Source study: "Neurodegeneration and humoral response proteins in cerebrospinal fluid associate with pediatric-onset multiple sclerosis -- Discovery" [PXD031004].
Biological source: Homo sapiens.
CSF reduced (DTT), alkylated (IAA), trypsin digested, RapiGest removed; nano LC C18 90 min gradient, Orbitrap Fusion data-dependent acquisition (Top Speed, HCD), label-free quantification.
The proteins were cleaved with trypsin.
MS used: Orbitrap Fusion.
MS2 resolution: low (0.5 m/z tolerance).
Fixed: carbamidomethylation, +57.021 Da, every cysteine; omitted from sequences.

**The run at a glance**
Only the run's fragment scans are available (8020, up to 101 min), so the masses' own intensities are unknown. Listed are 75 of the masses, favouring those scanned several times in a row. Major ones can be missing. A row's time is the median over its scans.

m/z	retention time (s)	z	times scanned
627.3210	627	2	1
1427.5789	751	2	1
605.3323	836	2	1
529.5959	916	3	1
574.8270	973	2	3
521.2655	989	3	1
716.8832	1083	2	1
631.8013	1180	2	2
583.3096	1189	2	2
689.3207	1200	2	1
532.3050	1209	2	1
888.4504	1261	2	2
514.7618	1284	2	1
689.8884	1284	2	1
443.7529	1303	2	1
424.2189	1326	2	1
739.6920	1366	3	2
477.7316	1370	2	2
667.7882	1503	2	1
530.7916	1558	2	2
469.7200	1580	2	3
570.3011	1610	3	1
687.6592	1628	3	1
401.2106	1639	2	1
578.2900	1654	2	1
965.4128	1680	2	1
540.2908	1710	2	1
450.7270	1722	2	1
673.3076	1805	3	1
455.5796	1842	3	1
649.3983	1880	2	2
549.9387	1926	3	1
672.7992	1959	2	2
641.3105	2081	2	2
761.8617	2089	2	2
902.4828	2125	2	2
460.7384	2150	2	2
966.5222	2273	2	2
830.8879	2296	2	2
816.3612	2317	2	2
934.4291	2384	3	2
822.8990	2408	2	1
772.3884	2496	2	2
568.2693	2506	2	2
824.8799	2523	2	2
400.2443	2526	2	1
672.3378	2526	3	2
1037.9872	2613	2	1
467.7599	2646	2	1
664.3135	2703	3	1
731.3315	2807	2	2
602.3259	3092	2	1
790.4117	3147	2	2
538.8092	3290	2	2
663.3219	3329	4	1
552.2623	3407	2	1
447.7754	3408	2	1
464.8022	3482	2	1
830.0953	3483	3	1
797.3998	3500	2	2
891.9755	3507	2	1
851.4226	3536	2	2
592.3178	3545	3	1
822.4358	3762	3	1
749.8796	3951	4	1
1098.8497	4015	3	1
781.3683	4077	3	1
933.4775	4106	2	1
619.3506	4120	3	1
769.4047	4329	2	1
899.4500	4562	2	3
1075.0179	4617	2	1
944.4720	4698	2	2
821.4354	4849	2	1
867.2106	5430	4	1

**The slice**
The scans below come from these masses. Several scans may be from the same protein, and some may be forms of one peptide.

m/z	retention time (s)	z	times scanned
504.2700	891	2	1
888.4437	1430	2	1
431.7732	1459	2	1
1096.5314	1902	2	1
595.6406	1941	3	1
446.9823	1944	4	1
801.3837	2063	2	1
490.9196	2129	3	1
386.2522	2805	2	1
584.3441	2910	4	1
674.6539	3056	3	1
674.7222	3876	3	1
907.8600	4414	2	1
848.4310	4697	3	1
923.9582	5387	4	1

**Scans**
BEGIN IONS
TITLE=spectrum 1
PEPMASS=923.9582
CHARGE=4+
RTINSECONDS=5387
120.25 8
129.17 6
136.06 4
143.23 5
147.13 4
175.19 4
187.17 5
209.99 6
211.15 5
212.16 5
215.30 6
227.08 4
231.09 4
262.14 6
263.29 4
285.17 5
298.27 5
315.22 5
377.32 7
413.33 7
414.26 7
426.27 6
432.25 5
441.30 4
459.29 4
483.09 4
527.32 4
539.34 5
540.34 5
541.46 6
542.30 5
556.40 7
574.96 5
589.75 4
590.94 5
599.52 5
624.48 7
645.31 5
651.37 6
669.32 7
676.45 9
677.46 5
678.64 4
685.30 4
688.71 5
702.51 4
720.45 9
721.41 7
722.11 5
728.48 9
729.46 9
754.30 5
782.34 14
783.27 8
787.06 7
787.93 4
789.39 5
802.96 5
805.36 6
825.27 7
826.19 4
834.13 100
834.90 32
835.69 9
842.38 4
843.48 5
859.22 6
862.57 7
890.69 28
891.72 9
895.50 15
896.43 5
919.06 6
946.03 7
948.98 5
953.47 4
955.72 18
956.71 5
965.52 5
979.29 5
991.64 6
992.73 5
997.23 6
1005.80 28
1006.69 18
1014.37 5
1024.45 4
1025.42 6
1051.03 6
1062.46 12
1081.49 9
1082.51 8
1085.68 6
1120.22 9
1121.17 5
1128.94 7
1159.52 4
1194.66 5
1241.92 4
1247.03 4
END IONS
Fragment annotation:
- 120.25: imm F
- 175.19: y1
- 187.17: b2
- 669.32: b6
- 728.48: b13^2
- 782.34: b7
- 783.27: b7 13C
- 805.36: y6
- 834.13: y21^3
- 862.57: y7
- 890.69: y23^3
- 895.50: b8
- 896.43: b8 13C
- 955.72: y16^2
- 991.64: y8
- 1005.80: y17^2
- 1024.45: b9
- 1062.46: y18^2 or b19^2
- 1081.49: b10
- 1194.66: b11
Proposed peptides: {"ADTHDEILEGLNFNLTEIPEAQ[Deamidated]IHEGFQELLR": "medium, 65%", "ADTHDEILEGLNFN[Deamidated]LTEIPEAQIHEGFQELLR": "very low, 10%", "ADTHDEILEGLN[Deamidated]FNLTEIPEAQIHEGFQELLR": "very low, 5%"}
Source protein: Alpha-1-antitrypsin (SERPINA1, P01009)

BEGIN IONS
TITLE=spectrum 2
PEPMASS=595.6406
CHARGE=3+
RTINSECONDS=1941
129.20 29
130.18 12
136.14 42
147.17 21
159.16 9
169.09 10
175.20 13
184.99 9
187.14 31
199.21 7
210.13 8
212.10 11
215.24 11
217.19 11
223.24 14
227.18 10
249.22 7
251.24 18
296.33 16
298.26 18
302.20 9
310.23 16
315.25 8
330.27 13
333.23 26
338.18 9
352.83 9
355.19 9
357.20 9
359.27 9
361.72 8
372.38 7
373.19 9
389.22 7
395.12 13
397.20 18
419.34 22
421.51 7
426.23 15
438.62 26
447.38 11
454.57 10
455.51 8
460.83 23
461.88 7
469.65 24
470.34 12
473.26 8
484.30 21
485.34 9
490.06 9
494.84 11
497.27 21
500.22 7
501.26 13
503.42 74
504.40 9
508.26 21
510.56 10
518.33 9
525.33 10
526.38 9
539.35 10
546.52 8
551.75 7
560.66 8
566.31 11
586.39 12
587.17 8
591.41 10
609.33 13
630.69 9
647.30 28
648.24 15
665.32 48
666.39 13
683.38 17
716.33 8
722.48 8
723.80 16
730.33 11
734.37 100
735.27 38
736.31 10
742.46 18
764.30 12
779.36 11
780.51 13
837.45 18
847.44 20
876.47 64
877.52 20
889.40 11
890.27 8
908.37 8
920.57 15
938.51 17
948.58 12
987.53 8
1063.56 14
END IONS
Fragment annotation:
- 136.14: imm Y
- 147.17: y1
- 199.21: y3^2
- 310.23: y2
- 361.72: b6^2
- 395.12: b3
- 397.20: y3
- 419.34: b7^2
- 484.30: y4
- 485.34: y4 13C
- 508.26: b4
- 609.33: b5
- 647.30: y5
- 648.24: y5 13C
- 716.33: y6-H2O
- 722.48: b6
- 734.37: y6
- 735.27: y6 13C
- 764.30: y13^2
- 837.45: b7
- 847.44: y7
- 938.51: b8
- 1063.56: y9
Proposed peptides: {"KEHITLDTLSYSSYK": "high, 99%"}
Source protein: Reelin (RELN, P78509)

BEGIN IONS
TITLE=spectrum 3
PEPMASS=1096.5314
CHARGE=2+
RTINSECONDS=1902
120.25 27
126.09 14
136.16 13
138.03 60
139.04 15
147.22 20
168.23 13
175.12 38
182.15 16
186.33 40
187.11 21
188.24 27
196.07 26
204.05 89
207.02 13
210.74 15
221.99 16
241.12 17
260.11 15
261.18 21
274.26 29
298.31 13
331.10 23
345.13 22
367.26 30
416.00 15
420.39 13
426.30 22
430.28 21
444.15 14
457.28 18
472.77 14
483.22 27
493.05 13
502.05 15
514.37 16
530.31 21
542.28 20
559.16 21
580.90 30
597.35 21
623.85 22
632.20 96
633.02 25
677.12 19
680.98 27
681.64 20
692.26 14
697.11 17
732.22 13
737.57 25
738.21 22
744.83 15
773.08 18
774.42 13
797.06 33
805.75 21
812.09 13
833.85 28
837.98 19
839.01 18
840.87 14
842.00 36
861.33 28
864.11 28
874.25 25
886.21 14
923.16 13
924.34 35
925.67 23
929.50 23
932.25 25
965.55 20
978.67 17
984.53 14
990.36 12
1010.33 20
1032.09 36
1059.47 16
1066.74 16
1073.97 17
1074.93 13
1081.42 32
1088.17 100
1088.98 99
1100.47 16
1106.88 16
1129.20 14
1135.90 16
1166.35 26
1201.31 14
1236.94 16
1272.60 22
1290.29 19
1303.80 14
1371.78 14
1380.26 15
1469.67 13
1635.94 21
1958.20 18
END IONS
Fragment annotation: none made
Proposed peptides: no confident match

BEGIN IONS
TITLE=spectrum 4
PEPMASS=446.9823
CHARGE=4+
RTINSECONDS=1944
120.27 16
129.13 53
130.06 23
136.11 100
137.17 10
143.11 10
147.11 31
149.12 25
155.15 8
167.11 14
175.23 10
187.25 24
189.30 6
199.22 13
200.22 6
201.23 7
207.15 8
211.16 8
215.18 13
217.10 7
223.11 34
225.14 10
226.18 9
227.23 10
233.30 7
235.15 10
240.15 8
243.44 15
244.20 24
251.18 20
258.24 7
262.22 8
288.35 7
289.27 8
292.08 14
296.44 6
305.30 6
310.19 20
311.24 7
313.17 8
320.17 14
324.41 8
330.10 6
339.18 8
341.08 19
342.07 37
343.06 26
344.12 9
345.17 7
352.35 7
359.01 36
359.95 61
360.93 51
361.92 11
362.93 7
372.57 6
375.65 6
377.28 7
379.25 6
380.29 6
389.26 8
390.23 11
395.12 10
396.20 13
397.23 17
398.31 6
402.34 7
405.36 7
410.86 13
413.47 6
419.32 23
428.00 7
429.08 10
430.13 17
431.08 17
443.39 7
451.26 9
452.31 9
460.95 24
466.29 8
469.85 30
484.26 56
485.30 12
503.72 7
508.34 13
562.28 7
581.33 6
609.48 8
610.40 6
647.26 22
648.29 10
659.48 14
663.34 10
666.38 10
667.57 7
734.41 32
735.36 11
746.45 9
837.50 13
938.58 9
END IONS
Same neutral mass as scan 2, in a different charge state and at about the same time. Shared peaks include that scan's b7^2, b8, y1, y2, y3, y4, y5 and y6.
Fragment annotation:
- 129.13: y1-H2O
- 136.11: imm Y
- 147.11: y1
- 240.15: b2-H2O
- 258.24: b2
- 305.30: b5^2
- 310.19: y2
- 377.28: b3-H2O
- 379.25: y3-H2O
- 397.23: y3
- 398.31: y3 13C
- 419.32: b7^2
- 460.95: b8-H2O^2
- 469.85: b8^2
- 484.26: y4
- 485.30: y4 13C
- 508.34: b4
- 581.33: a5
- 647.26: y5
- 648.29: y5 13C
- 734.41: y6
- 735.36: y6 13C
- 837.50: b7
- 938.58: b8
Proposed peptides: {"KEHITLDTLSYSSYK": "high, 99%"}
Source protein: Reelin (RELN, P78509)

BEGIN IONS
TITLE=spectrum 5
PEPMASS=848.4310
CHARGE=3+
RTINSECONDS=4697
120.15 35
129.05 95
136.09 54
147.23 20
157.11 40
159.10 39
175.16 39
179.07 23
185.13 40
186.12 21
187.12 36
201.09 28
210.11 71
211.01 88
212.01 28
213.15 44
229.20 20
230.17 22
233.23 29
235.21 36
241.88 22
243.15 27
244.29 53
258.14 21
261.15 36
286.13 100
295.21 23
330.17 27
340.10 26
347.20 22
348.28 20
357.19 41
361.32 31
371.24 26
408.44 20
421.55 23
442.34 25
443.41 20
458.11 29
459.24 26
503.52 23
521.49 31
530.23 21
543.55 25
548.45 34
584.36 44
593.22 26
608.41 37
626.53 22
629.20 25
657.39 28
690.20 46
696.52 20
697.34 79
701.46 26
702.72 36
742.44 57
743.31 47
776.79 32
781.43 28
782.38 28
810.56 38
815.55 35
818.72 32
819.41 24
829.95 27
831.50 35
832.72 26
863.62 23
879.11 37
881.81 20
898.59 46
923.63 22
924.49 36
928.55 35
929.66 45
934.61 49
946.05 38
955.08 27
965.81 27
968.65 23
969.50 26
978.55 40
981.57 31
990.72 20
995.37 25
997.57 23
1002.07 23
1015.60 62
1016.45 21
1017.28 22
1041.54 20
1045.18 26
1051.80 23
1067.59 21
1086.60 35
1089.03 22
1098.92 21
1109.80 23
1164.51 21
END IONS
Fragment annotation:
- 129.05: a2
- 136.09: imm Y
- 157.11: b2 or y1-H2O
- 159.10: imm W
- 175.16: y1
- 258.14: a3
- 286.13: b3
- 295.21: y2-NH3
- 530.23: b5-H2O
- 584.36: y5
- 690.20: y12^2
- 697.34: y6 or b12^2
- 810.56: y7
- 815.55: y21^3
- 818.72: y14^2
- 898.59: y15^2
- 923.63: y8
Proposed peptides: {"VGEVYEACWALDNILIINSAHR": "high, 99%"}
Source protein: Reelin (RELN, P78509)

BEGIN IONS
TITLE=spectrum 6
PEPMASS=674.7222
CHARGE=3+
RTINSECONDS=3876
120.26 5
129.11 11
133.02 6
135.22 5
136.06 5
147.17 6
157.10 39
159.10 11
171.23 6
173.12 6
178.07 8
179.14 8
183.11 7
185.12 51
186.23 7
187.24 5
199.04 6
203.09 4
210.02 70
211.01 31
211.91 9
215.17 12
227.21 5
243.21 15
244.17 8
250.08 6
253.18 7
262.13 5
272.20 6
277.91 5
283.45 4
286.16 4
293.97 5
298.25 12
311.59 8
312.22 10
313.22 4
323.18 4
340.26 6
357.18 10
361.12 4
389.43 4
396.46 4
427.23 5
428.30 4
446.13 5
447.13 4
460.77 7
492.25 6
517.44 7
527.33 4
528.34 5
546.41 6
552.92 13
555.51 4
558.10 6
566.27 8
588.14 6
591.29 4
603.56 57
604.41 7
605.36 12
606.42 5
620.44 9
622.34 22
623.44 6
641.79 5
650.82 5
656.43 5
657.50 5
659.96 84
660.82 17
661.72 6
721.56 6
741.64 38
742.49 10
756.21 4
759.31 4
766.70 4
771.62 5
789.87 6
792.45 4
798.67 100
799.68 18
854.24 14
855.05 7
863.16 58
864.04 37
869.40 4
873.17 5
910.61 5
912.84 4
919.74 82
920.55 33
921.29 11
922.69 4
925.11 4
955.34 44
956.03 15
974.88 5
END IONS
Fragment annotation:
- 157.10: a2 or y1-H2O
- 185.12: b2
- 272.20: y2
- 298.25: b3
- 427.23: b4
- 552.92: y10^2
- 603.56: y11^2
- 605.36: y5-NH3
- 606.42: y5-NH3 13C
- 622.34: y5
- 623.44: y5 13C
- 659.96: y12^2
- 721.56: y6
- 741.64: y13^2
- 792.45: y7
- 798.67: y14^2
- 863.16: y15^2
- 919.74: y16^2
- 955.34: y17^2
Proposed peptides: {"LALENYITALQAVPPRPR": "high, 99%"}
Source protein: Amyloid-beta precursor protein (APP, P05067)

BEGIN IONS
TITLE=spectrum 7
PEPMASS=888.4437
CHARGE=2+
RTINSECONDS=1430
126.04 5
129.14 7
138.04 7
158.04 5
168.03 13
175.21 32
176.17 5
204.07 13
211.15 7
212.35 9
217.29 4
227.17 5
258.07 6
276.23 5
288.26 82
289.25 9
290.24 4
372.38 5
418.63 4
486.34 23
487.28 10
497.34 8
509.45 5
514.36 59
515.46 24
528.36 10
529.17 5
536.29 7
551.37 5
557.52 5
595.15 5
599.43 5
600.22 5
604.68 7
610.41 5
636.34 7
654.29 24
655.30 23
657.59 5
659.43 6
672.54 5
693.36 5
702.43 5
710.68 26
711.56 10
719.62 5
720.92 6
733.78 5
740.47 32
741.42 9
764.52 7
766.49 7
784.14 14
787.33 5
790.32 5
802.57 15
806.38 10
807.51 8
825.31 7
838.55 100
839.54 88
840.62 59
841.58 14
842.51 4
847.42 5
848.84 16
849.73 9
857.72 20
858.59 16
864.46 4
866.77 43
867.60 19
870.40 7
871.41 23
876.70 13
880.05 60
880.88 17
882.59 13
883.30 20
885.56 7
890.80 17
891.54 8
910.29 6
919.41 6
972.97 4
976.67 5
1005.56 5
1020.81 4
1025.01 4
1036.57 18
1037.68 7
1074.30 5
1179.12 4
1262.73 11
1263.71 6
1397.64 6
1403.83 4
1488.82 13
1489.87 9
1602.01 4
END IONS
Fragment annotation:
- 175.21: y1
- 497.34: y4-NH3
- 514.36: y4
- 515.46: y4 13C
- 536.29: b4-H2O
- 610.41: y5-H2O
- 740.47: b5
- 840.62: y7
- 841.58: y7 13C
- 919.41: b7-NH3
- 1036.57: y9
- 1037.68: y9 13C
- 1262.73: b10
- 1263.71: b10 13C
- 1602.01: b13
Proposed peptides: {"YM[Oxidation]DQWVPVINLPER": "fairly high, 95%"}
Source protein: Growth arrest and DNA damage-inducible protein GADD45 alpha (GADD45A, P24522)

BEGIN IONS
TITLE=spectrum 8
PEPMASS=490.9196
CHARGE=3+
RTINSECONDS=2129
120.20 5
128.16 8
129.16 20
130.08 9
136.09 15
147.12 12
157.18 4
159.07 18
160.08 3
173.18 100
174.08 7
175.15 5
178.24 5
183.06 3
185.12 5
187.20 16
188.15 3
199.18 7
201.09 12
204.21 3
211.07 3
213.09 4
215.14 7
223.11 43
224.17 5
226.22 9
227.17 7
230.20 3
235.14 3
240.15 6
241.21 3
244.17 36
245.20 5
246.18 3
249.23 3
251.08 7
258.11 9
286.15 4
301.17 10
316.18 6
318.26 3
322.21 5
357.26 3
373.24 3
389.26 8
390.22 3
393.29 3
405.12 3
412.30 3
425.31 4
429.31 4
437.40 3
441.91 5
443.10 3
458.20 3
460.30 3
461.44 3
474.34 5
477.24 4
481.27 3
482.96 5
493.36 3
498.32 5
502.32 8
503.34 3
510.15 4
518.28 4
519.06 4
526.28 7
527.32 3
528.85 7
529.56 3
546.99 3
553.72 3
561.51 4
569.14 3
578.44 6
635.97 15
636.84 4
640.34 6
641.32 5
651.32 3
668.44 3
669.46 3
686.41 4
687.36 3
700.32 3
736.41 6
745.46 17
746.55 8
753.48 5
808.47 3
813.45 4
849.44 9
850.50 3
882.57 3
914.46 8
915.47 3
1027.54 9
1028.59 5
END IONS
Fragment annotation:
- 129.16: y1-H2O
- 147.12: y1
- 173.18: b2
- 223.11: y4^2
- 226.22: y2-H2O or b3-H2O
- 244.17: y2 or b3
- 460.30: b5
- 914.46: y10
- 915.47: y10 13C
- 1027.54: b12
- 1028.59: b12 13C
Proposed peptides: {"ATADTPAPASSGLSPK": "high, 98%"}
Source protein: Zinc finger C3H1 domain-containing protein (ZFC3H1, O60293)

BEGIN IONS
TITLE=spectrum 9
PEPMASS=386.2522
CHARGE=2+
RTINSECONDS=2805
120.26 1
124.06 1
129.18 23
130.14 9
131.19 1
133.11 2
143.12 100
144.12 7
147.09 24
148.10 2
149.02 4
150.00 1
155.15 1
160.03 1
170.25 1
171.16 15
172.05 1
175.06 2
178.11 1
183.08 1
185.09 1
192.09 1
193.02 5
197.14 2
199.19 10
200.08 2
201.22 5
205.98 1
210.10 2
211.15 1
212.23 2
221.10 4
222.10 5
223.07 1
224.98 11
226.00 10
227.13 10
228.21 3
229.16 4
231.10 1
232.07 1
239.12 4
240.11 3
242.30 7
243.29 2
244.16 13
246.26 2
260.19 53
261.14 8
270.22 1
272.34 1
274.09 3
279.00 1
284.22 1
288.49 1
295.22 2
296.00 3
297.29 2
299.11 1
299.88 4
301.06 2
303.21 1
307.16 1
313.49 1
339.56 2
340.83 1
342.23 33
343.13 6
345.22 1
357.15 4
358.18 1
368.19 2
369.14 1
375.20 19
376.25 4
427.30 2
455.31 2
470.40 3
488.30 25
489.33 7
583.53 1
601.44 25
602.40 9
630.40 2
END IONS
Fragment annotation:
- 129.18: y1-H2O
- 143.12: a2
- 147.09: y1
- 171.16: b2
- 260.19: y2
- 375.20: y3
- 376.25: y3 13C
- 488.30: y4
- 489.33: y4 13C
- 601.44: y5
- 602.40: y5 13C
Proposed peptides: {"GLILDLK": "fairly high, 90%"}
Source protein: Neurexin-3 (NRXN3, Q9Y4C0) (or a close relative)

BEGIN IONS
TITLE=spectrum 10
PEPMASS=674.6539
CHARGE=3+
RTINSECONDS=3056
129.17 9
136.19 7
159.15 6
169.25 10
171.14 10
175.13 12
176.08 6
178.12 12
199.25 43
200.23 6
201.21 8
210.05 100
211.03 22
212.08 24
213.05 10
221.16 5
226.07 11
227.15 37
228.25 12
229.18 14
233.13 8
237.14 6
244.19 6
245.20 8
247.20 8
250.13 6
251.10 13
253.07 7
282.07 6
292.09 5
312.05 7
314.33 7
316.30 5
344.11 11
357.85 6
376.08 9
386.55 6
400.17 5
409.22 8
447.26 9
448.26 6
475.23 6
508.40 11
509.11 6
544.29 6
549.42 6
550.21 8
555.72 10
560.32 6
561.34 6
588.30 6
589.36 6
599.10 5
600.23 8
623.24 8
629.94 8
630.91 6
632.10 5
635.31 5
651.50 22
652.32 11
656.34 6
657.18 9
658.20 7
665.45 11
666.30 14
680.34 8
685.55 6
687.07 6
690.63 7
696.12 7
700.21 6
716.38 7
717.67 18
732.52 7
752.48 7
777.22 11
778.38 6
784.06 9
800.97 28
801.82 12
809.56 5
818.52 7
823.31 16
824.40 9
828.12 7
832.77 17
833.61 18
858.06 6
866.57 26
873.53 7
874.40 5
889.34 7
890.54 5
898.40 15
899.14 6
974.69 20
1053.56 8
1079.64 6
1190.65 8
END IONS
Fragment annotation:
- 175.13: y1
- 199.25: a2
- 227.15: b2
- 409.22: y3
- 508.40: y4
- 555.72: y14^3
- 623.24: y5
- 685.55: b6
- 752.48: y6
- 823.31: y7
- 824.40: y7 13C
- 832.77: y14^2
- 898.40: y15^2
- 1053.56: y9
- 1190.65: y10
Proposed peptides: {"IIMPMVM[Oxidation]HTEAEDVSFR": "low, 60%", "IIMPM[Oxidation]VMHTEAEDVSFR": "very low, 30%"}
Source protein: Neurexin-3 (NRXN3, Q9Y4C0)

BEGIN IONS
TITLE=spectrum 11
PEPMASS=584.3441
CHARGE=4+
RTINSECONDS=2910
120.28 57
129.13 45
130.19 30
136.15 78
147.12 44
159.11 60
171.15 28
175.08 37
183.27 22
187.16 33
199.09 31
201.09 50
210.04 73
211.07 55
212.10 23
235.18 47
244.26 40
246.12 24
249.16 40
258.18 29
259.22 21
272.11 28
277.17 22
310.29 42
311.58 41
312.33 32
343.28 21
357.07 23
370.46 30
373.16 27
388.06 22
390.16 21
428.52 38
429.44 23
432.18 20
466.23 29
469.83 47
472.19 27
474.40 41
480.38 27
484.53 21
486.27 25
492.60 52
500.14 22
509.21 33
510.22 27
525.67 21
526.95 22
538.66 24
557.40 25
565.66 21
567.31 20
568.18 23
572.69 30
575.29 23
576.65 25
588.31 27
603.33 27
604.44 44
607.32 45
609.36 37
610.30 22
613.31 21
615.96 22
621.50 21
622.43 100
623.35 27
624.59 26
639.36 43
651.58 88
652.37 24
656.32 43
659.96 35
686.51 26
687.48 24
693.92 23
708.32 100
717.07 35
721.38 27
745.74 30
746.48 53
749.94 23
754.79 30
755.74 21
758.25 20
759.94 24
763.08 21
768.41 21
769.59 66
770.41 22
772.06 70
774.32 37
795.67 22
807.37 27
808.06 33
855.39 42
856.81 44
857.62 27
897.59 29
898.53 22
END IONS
Compared with scan 6, this peptide measures about 312.20 Da heavier. Recurring here: that scan's y2, y5, y6, y11^2 and y12^2.
Fragment annotation:
- 129.13: a1
- 136.15: imm Y
- 175.08: y1
- 249.16: b4^2
- 272.11: y2
- 370.46: b6^2
- 428.52: y3
- 603.33: y11^2
- 615.96: b10^2
- 622.43: y5
- 623.35: y5 13C
- 651.58: b11^2
- 659.96: y12^2
- 708.32: b12^2
- 721.38: y6
- 772.06: b13^2
- 807.37: b14^2
Proposed peptides: {"RRLALENYITALQAVPPRPR": "high, 99%"}
Source protein: Amyloid-beta precursor protein (APP, P05067)

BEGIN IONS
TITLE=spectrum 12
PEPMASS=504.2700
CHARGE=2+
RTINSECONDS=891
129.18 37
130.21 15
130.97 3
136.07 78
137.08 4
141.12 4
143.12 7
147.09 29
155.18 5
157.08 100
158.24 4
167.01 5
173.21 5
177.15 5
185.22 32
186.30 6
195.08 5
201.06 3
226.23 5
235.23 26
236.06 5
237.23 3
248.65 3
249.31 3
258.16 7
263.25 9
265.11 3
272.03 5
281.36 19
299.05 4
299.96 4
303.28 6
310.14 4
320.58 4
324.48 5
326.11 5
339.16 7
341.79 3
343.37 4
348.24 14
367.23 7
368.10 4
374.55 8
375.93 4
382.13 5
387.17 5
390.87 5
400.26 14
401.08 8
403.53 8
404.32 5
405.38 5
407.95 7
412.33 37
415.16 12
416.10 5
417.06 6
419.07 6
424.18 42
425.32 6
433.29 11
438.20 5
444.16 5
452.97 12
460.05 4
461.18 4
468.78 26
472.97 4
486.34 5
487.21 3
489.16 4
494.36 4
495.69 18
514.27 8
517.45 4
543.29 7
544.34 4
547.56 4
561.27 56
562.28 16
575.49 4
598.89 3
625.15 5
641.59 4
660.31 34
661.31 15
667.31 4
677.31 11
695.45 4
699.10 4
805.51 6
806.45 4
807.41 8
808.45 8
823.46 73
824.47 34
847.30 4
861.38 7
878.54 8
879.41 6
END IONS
Fragment annotation:
- 129.18: y1-H2O
- 136.07: imm Y
- 147.09: y1
- 157.08: a2
- 185.22: b2
- 281.36: y5^2
- 310.14: y2
- 348.24: b3
- 367.23: y3
- 412.33: y7^2
- 424.18: y4
- 425.32: y4 13C
- 468.78: y8^2
- 561.27: y5
- 562.28: y5 13C
- 660.31: y6
- 661.31: y6 13C
- 823.46: y7
- 824.47: y7 13C
- 861.38: b8
Proposed peptides: {"ALYVHGGYK": "high, 99%"}
Source protein: Attractin (ATRN, O75882)

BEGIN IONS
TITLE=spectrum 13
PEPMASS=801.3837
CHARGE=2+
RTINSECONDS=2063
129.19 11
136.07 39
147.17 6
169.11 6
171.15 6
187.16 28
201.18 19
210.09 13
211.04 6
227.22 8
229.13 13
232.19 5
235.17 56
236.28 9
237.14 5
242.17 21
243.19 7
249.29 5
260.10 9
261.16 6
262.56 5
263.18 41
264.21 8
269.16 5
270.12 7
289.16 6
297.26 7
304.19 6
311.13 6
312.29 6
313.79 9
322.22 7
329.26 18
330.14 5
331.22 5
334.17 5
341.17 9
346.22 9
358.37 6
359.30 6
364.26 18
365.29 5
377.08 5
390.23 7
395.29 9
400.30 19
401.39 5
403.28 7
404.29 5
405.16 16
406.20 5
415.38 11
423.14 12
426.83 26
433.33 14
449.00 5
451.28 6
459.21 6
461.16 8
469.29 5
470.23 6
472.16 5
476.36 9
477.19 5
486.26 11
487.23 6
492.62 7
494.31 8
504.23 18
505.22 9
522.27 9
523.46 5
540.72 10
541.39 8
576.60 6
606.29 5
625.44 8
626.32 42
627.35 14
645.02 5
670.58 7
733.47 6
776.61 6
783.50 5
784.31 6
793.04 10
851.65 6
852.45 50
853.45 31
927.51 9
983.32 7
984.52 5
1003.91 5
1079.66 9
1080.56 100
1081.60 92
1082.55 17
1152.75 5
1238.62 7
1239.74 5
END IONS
Fragment annotation: none made
Proposed peptides: unidentified

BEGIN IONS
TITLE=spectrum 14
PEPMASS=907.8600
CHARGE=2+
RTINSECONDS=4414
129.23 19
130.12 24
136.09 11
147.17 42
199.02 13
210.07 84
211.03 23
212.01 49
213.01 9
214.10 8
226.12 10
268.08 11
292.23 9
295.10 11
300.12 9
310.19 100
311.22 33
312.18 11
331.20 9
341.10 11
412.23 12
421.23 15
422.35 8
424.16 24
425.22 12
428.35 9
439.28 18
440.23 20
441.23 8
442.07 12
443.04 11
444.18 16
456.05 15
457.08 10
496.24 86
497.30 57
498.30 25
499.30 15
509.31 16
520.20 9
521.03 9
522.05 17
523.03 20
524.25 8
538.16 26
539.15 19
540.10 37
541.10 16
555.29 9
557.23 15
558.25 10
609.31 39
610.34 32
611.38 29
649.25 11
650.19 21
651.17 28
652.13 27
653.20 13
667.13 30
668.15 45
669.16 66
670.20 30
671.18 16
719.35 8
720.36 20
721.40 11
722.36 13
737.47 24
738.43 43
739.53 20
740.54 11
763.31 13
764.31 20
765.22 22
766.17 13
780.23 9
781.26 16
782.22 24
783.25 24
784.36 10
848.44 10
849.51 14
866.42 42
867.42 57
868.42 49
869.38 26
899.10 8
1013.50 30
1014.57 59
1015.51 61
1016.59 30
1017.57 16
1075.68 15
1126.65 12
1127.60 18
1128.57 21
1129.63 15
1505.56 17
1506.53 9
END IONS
Fragment annotation:
- 130.12: y1-NH3
- 136.09: imm Y
- 147.17: y1
- 540.10: b5-H2O
- 541.10: b5-H2O 13C
- 668.15: b6-H2O
- 669.16: b6-NH3
- 670.20: b6-NH3 13C
- 722.36: y12^2 or y6-H2O
- 783.25: b7
- 784.36: b7 13C
- 899.10: p-H2O^2
Proposed peptides: {"M[Oxidation]HSGEKPYECSECGK": "medium, 75%", "M[Oxidation]FECSECEESFSKK picked at isotope +1": "very low, 20%"}
Source protein: Zinc finger protein 157 (ZNF157, P51786), if the peptide is right

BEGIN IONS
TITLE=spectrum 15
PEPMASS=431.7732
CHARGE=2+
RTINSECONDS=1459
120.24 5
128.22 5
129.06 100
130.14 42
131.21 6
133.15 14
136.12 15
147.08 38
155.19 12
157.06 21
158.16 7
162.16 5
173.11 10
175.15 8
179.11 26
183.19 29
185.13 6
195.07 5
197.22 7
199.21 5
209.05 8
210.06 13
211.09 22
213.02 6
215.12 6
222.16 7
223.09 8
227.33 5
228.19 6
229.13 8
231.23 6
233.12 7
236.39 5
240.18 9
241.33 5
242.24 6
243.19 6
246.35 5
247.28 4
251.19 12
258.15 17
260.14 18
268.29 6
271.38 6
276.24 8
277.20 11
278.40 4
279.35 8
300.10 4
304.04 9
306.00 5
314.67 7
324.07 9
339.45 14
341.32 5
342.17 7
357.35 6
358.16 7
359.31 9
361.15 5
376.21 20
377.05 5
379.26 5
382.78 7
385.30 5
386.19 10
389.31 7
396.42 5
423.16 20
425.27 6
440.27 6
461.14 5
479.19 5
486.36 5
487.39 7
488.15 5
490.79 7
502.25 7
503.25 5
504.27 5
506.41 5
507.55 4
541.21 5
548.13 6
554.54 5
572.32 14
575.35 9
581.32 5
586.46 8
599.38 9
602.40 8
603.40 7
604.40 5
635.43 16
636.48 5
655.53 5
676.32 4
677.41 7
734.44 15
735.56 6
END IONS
Fragment annotation:
- 129.06: y1-H2O
- 147.08: y1
- 210.06: b2-H2O
- 211.09: b2-NH3
- 228.19: b2
- 260.14: y2
- 357.35: b3
- 359.31: y3
- 506.41: y4
- 635.43: y5
- 636.48: y5 13C
- 734.44: y6
- 735.56: y6 13C
Proposed peptides: {"KVEFVLK": "fairly high, 95%"}
Source protein: Attractin (ATRN, O75882)

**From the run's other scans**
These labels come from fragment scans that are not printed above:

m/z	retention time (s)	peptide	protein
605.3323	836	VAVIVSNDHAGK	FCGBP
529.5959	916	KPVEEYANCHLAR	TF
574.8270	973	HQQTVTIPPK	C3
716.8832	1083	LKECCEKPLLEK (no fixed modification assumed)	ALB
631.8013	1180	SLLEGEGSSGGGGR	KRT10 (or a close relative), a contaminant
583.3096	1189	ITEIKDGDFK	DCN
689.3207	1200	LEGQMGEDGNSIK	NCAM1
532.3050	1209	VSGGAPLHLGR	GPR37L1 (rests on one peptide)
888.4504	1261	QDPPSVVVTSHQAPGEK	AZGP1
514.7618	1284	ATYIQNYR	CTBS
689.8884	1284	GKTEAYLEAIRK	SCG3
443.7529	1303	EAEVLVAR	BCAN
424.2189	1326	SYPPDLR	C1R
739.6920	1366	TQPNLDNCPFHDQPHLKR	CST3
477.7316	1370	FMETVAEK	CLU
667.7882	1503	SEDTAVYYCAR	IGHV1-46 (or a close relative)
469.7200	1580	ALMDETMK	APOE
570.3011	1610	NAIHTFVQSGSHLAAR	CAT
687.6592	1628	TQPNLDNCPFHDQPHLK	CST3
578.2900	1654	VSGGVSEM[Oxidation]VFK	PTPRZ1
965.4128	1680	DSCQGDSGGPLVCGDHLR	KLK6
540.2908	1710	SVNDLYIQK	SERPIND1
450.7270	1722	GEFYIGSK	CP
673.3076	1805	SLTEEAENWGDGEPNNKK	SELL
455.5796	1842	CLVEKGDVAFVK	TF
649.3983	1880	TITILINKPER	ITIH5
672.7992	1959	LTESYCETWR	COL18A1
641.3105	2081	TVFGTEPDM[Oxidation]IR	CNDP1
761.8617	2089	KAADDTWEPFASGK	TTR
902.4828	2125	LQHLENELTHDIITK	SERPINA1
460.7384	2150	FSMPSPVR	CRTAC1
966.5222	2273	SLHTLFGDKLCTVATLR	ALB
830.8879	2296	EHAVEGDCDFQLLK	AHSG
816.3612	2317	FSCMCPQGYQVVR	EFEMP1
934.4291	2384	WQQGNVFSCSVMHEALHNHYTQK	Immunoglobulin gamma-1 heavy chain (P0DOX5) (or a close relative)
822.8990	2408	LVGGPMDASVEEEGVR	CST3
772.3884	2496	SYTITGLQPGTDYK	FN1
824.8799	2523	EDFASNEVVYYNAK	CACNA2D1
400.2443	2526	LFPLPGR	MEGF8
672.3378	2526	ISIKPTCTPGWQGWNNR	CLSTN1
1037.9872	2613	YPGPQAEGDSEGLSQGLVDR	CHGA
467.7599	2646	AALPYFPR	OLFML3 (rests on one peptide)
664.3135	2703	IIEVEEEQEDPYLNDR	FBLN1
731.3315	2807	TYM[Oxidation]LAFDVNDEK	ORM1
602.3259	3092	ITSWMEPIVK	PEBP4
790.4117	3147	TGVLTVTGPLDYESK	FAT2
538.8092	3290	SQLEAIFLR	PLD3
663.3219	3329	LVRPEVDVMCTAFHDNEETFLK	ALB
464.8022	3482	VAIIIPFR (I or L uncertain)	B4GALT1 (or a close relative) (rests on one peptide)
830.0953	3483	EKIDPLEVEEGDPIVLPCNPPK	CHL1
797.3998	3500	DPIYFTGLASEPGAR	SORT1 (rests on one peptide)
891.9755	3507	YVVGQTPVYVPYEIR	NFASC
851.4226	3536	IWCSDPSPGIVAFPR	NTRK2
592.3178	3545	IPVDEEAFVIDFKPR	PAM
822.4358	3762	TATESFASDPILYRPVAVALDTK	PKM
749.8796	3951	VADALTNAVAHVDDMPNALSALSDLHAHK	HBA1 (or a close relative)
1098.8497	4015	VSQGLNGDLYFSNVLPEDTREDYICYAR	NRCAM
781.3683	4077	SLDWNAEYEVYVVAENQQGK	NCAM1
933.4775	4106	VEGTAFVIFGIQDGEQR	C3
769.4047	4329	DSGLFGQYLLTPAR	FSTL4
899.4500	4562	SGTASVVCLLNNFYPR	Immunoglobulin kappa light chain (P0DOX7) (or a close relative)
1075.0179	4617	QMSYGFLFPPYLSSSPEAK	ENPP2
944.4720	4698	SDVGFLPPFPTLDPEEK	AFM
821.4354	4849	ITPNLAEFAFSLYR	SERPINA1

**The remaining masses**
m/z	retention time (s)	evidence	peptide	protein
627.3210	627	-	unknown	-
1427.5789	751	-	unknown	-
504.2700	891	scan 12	ALYVHGGYK	ATRN
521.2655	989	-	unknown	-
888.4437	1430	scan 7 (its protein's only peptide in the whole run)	YM[Oxidation]DQWVPVINLPER	GADD45A (rests on one peptide)
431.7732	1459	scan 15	KVEFVLK	ATRN
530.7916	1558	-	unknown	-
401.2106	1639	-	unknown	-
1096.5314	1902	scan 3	unknown	-
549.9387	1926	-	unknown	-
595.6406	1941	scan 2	KEHITLDTLSYSSYK	RELN
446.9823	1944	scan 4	KEHITLDTLSYSSYK	RELN
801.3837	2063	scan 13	unknown	-
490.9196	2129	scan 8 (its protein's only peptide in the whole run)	ATADTPAPASSGLSPK	ZFC3H1 (rests on one peptide)
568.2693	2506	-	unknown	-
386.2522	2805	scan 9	GLILDLK	NRXN3 (or a close relative)
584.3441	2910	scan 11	RRLALENYITALQAVPPRPR	APP
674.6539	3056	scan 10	IIMPMVM[Oxidation]HTEAEDVSFR (site uncertain)	NRXN3
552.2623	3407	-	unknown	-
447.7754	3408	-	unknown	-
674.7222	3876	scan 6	LALENYITALQAVPPRPR	APP
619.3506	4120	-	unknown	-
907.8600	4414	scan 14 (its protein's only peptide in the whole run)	M[Oxidation]HSGEKPYECSECGK (uncertain)	ZNF157, if the peptide is right (rests on one peptide)
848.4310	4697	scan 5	VGEVYEACWALDNILIINSAHR	RELN
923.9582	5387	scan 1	ADTHDEILEGLNFNLTEIPEAQ[Deamidated]IHEGFQELLR (site uncertain)	SERPINA1
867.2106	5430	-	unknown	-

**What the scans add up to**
- Scans 2, 4 and 5: 2 peptides of Reelin (RELN, P78509). These scans cover residues 335-356 and 504-518 of its 3460 residues.
- Scans 6 and 11: 2 peptides of Amyloid-beta precursor protein (APP, P05067). These scans cover residues 469-488 of its 770 residues.
- Scans 9 and 10: 2 peptides of Neurexin-3 (NRXN3, Q9Y4C0). These scans cover residues 174-180 and 696-712 of its 1643 residues. 1 of the peptides could also come from a close relative.
- Scans 12 and 15: 2 peptides of Attractin (ATRN, O75882). These scans cover residues 513-521 and 831-837 of its 1429 residues.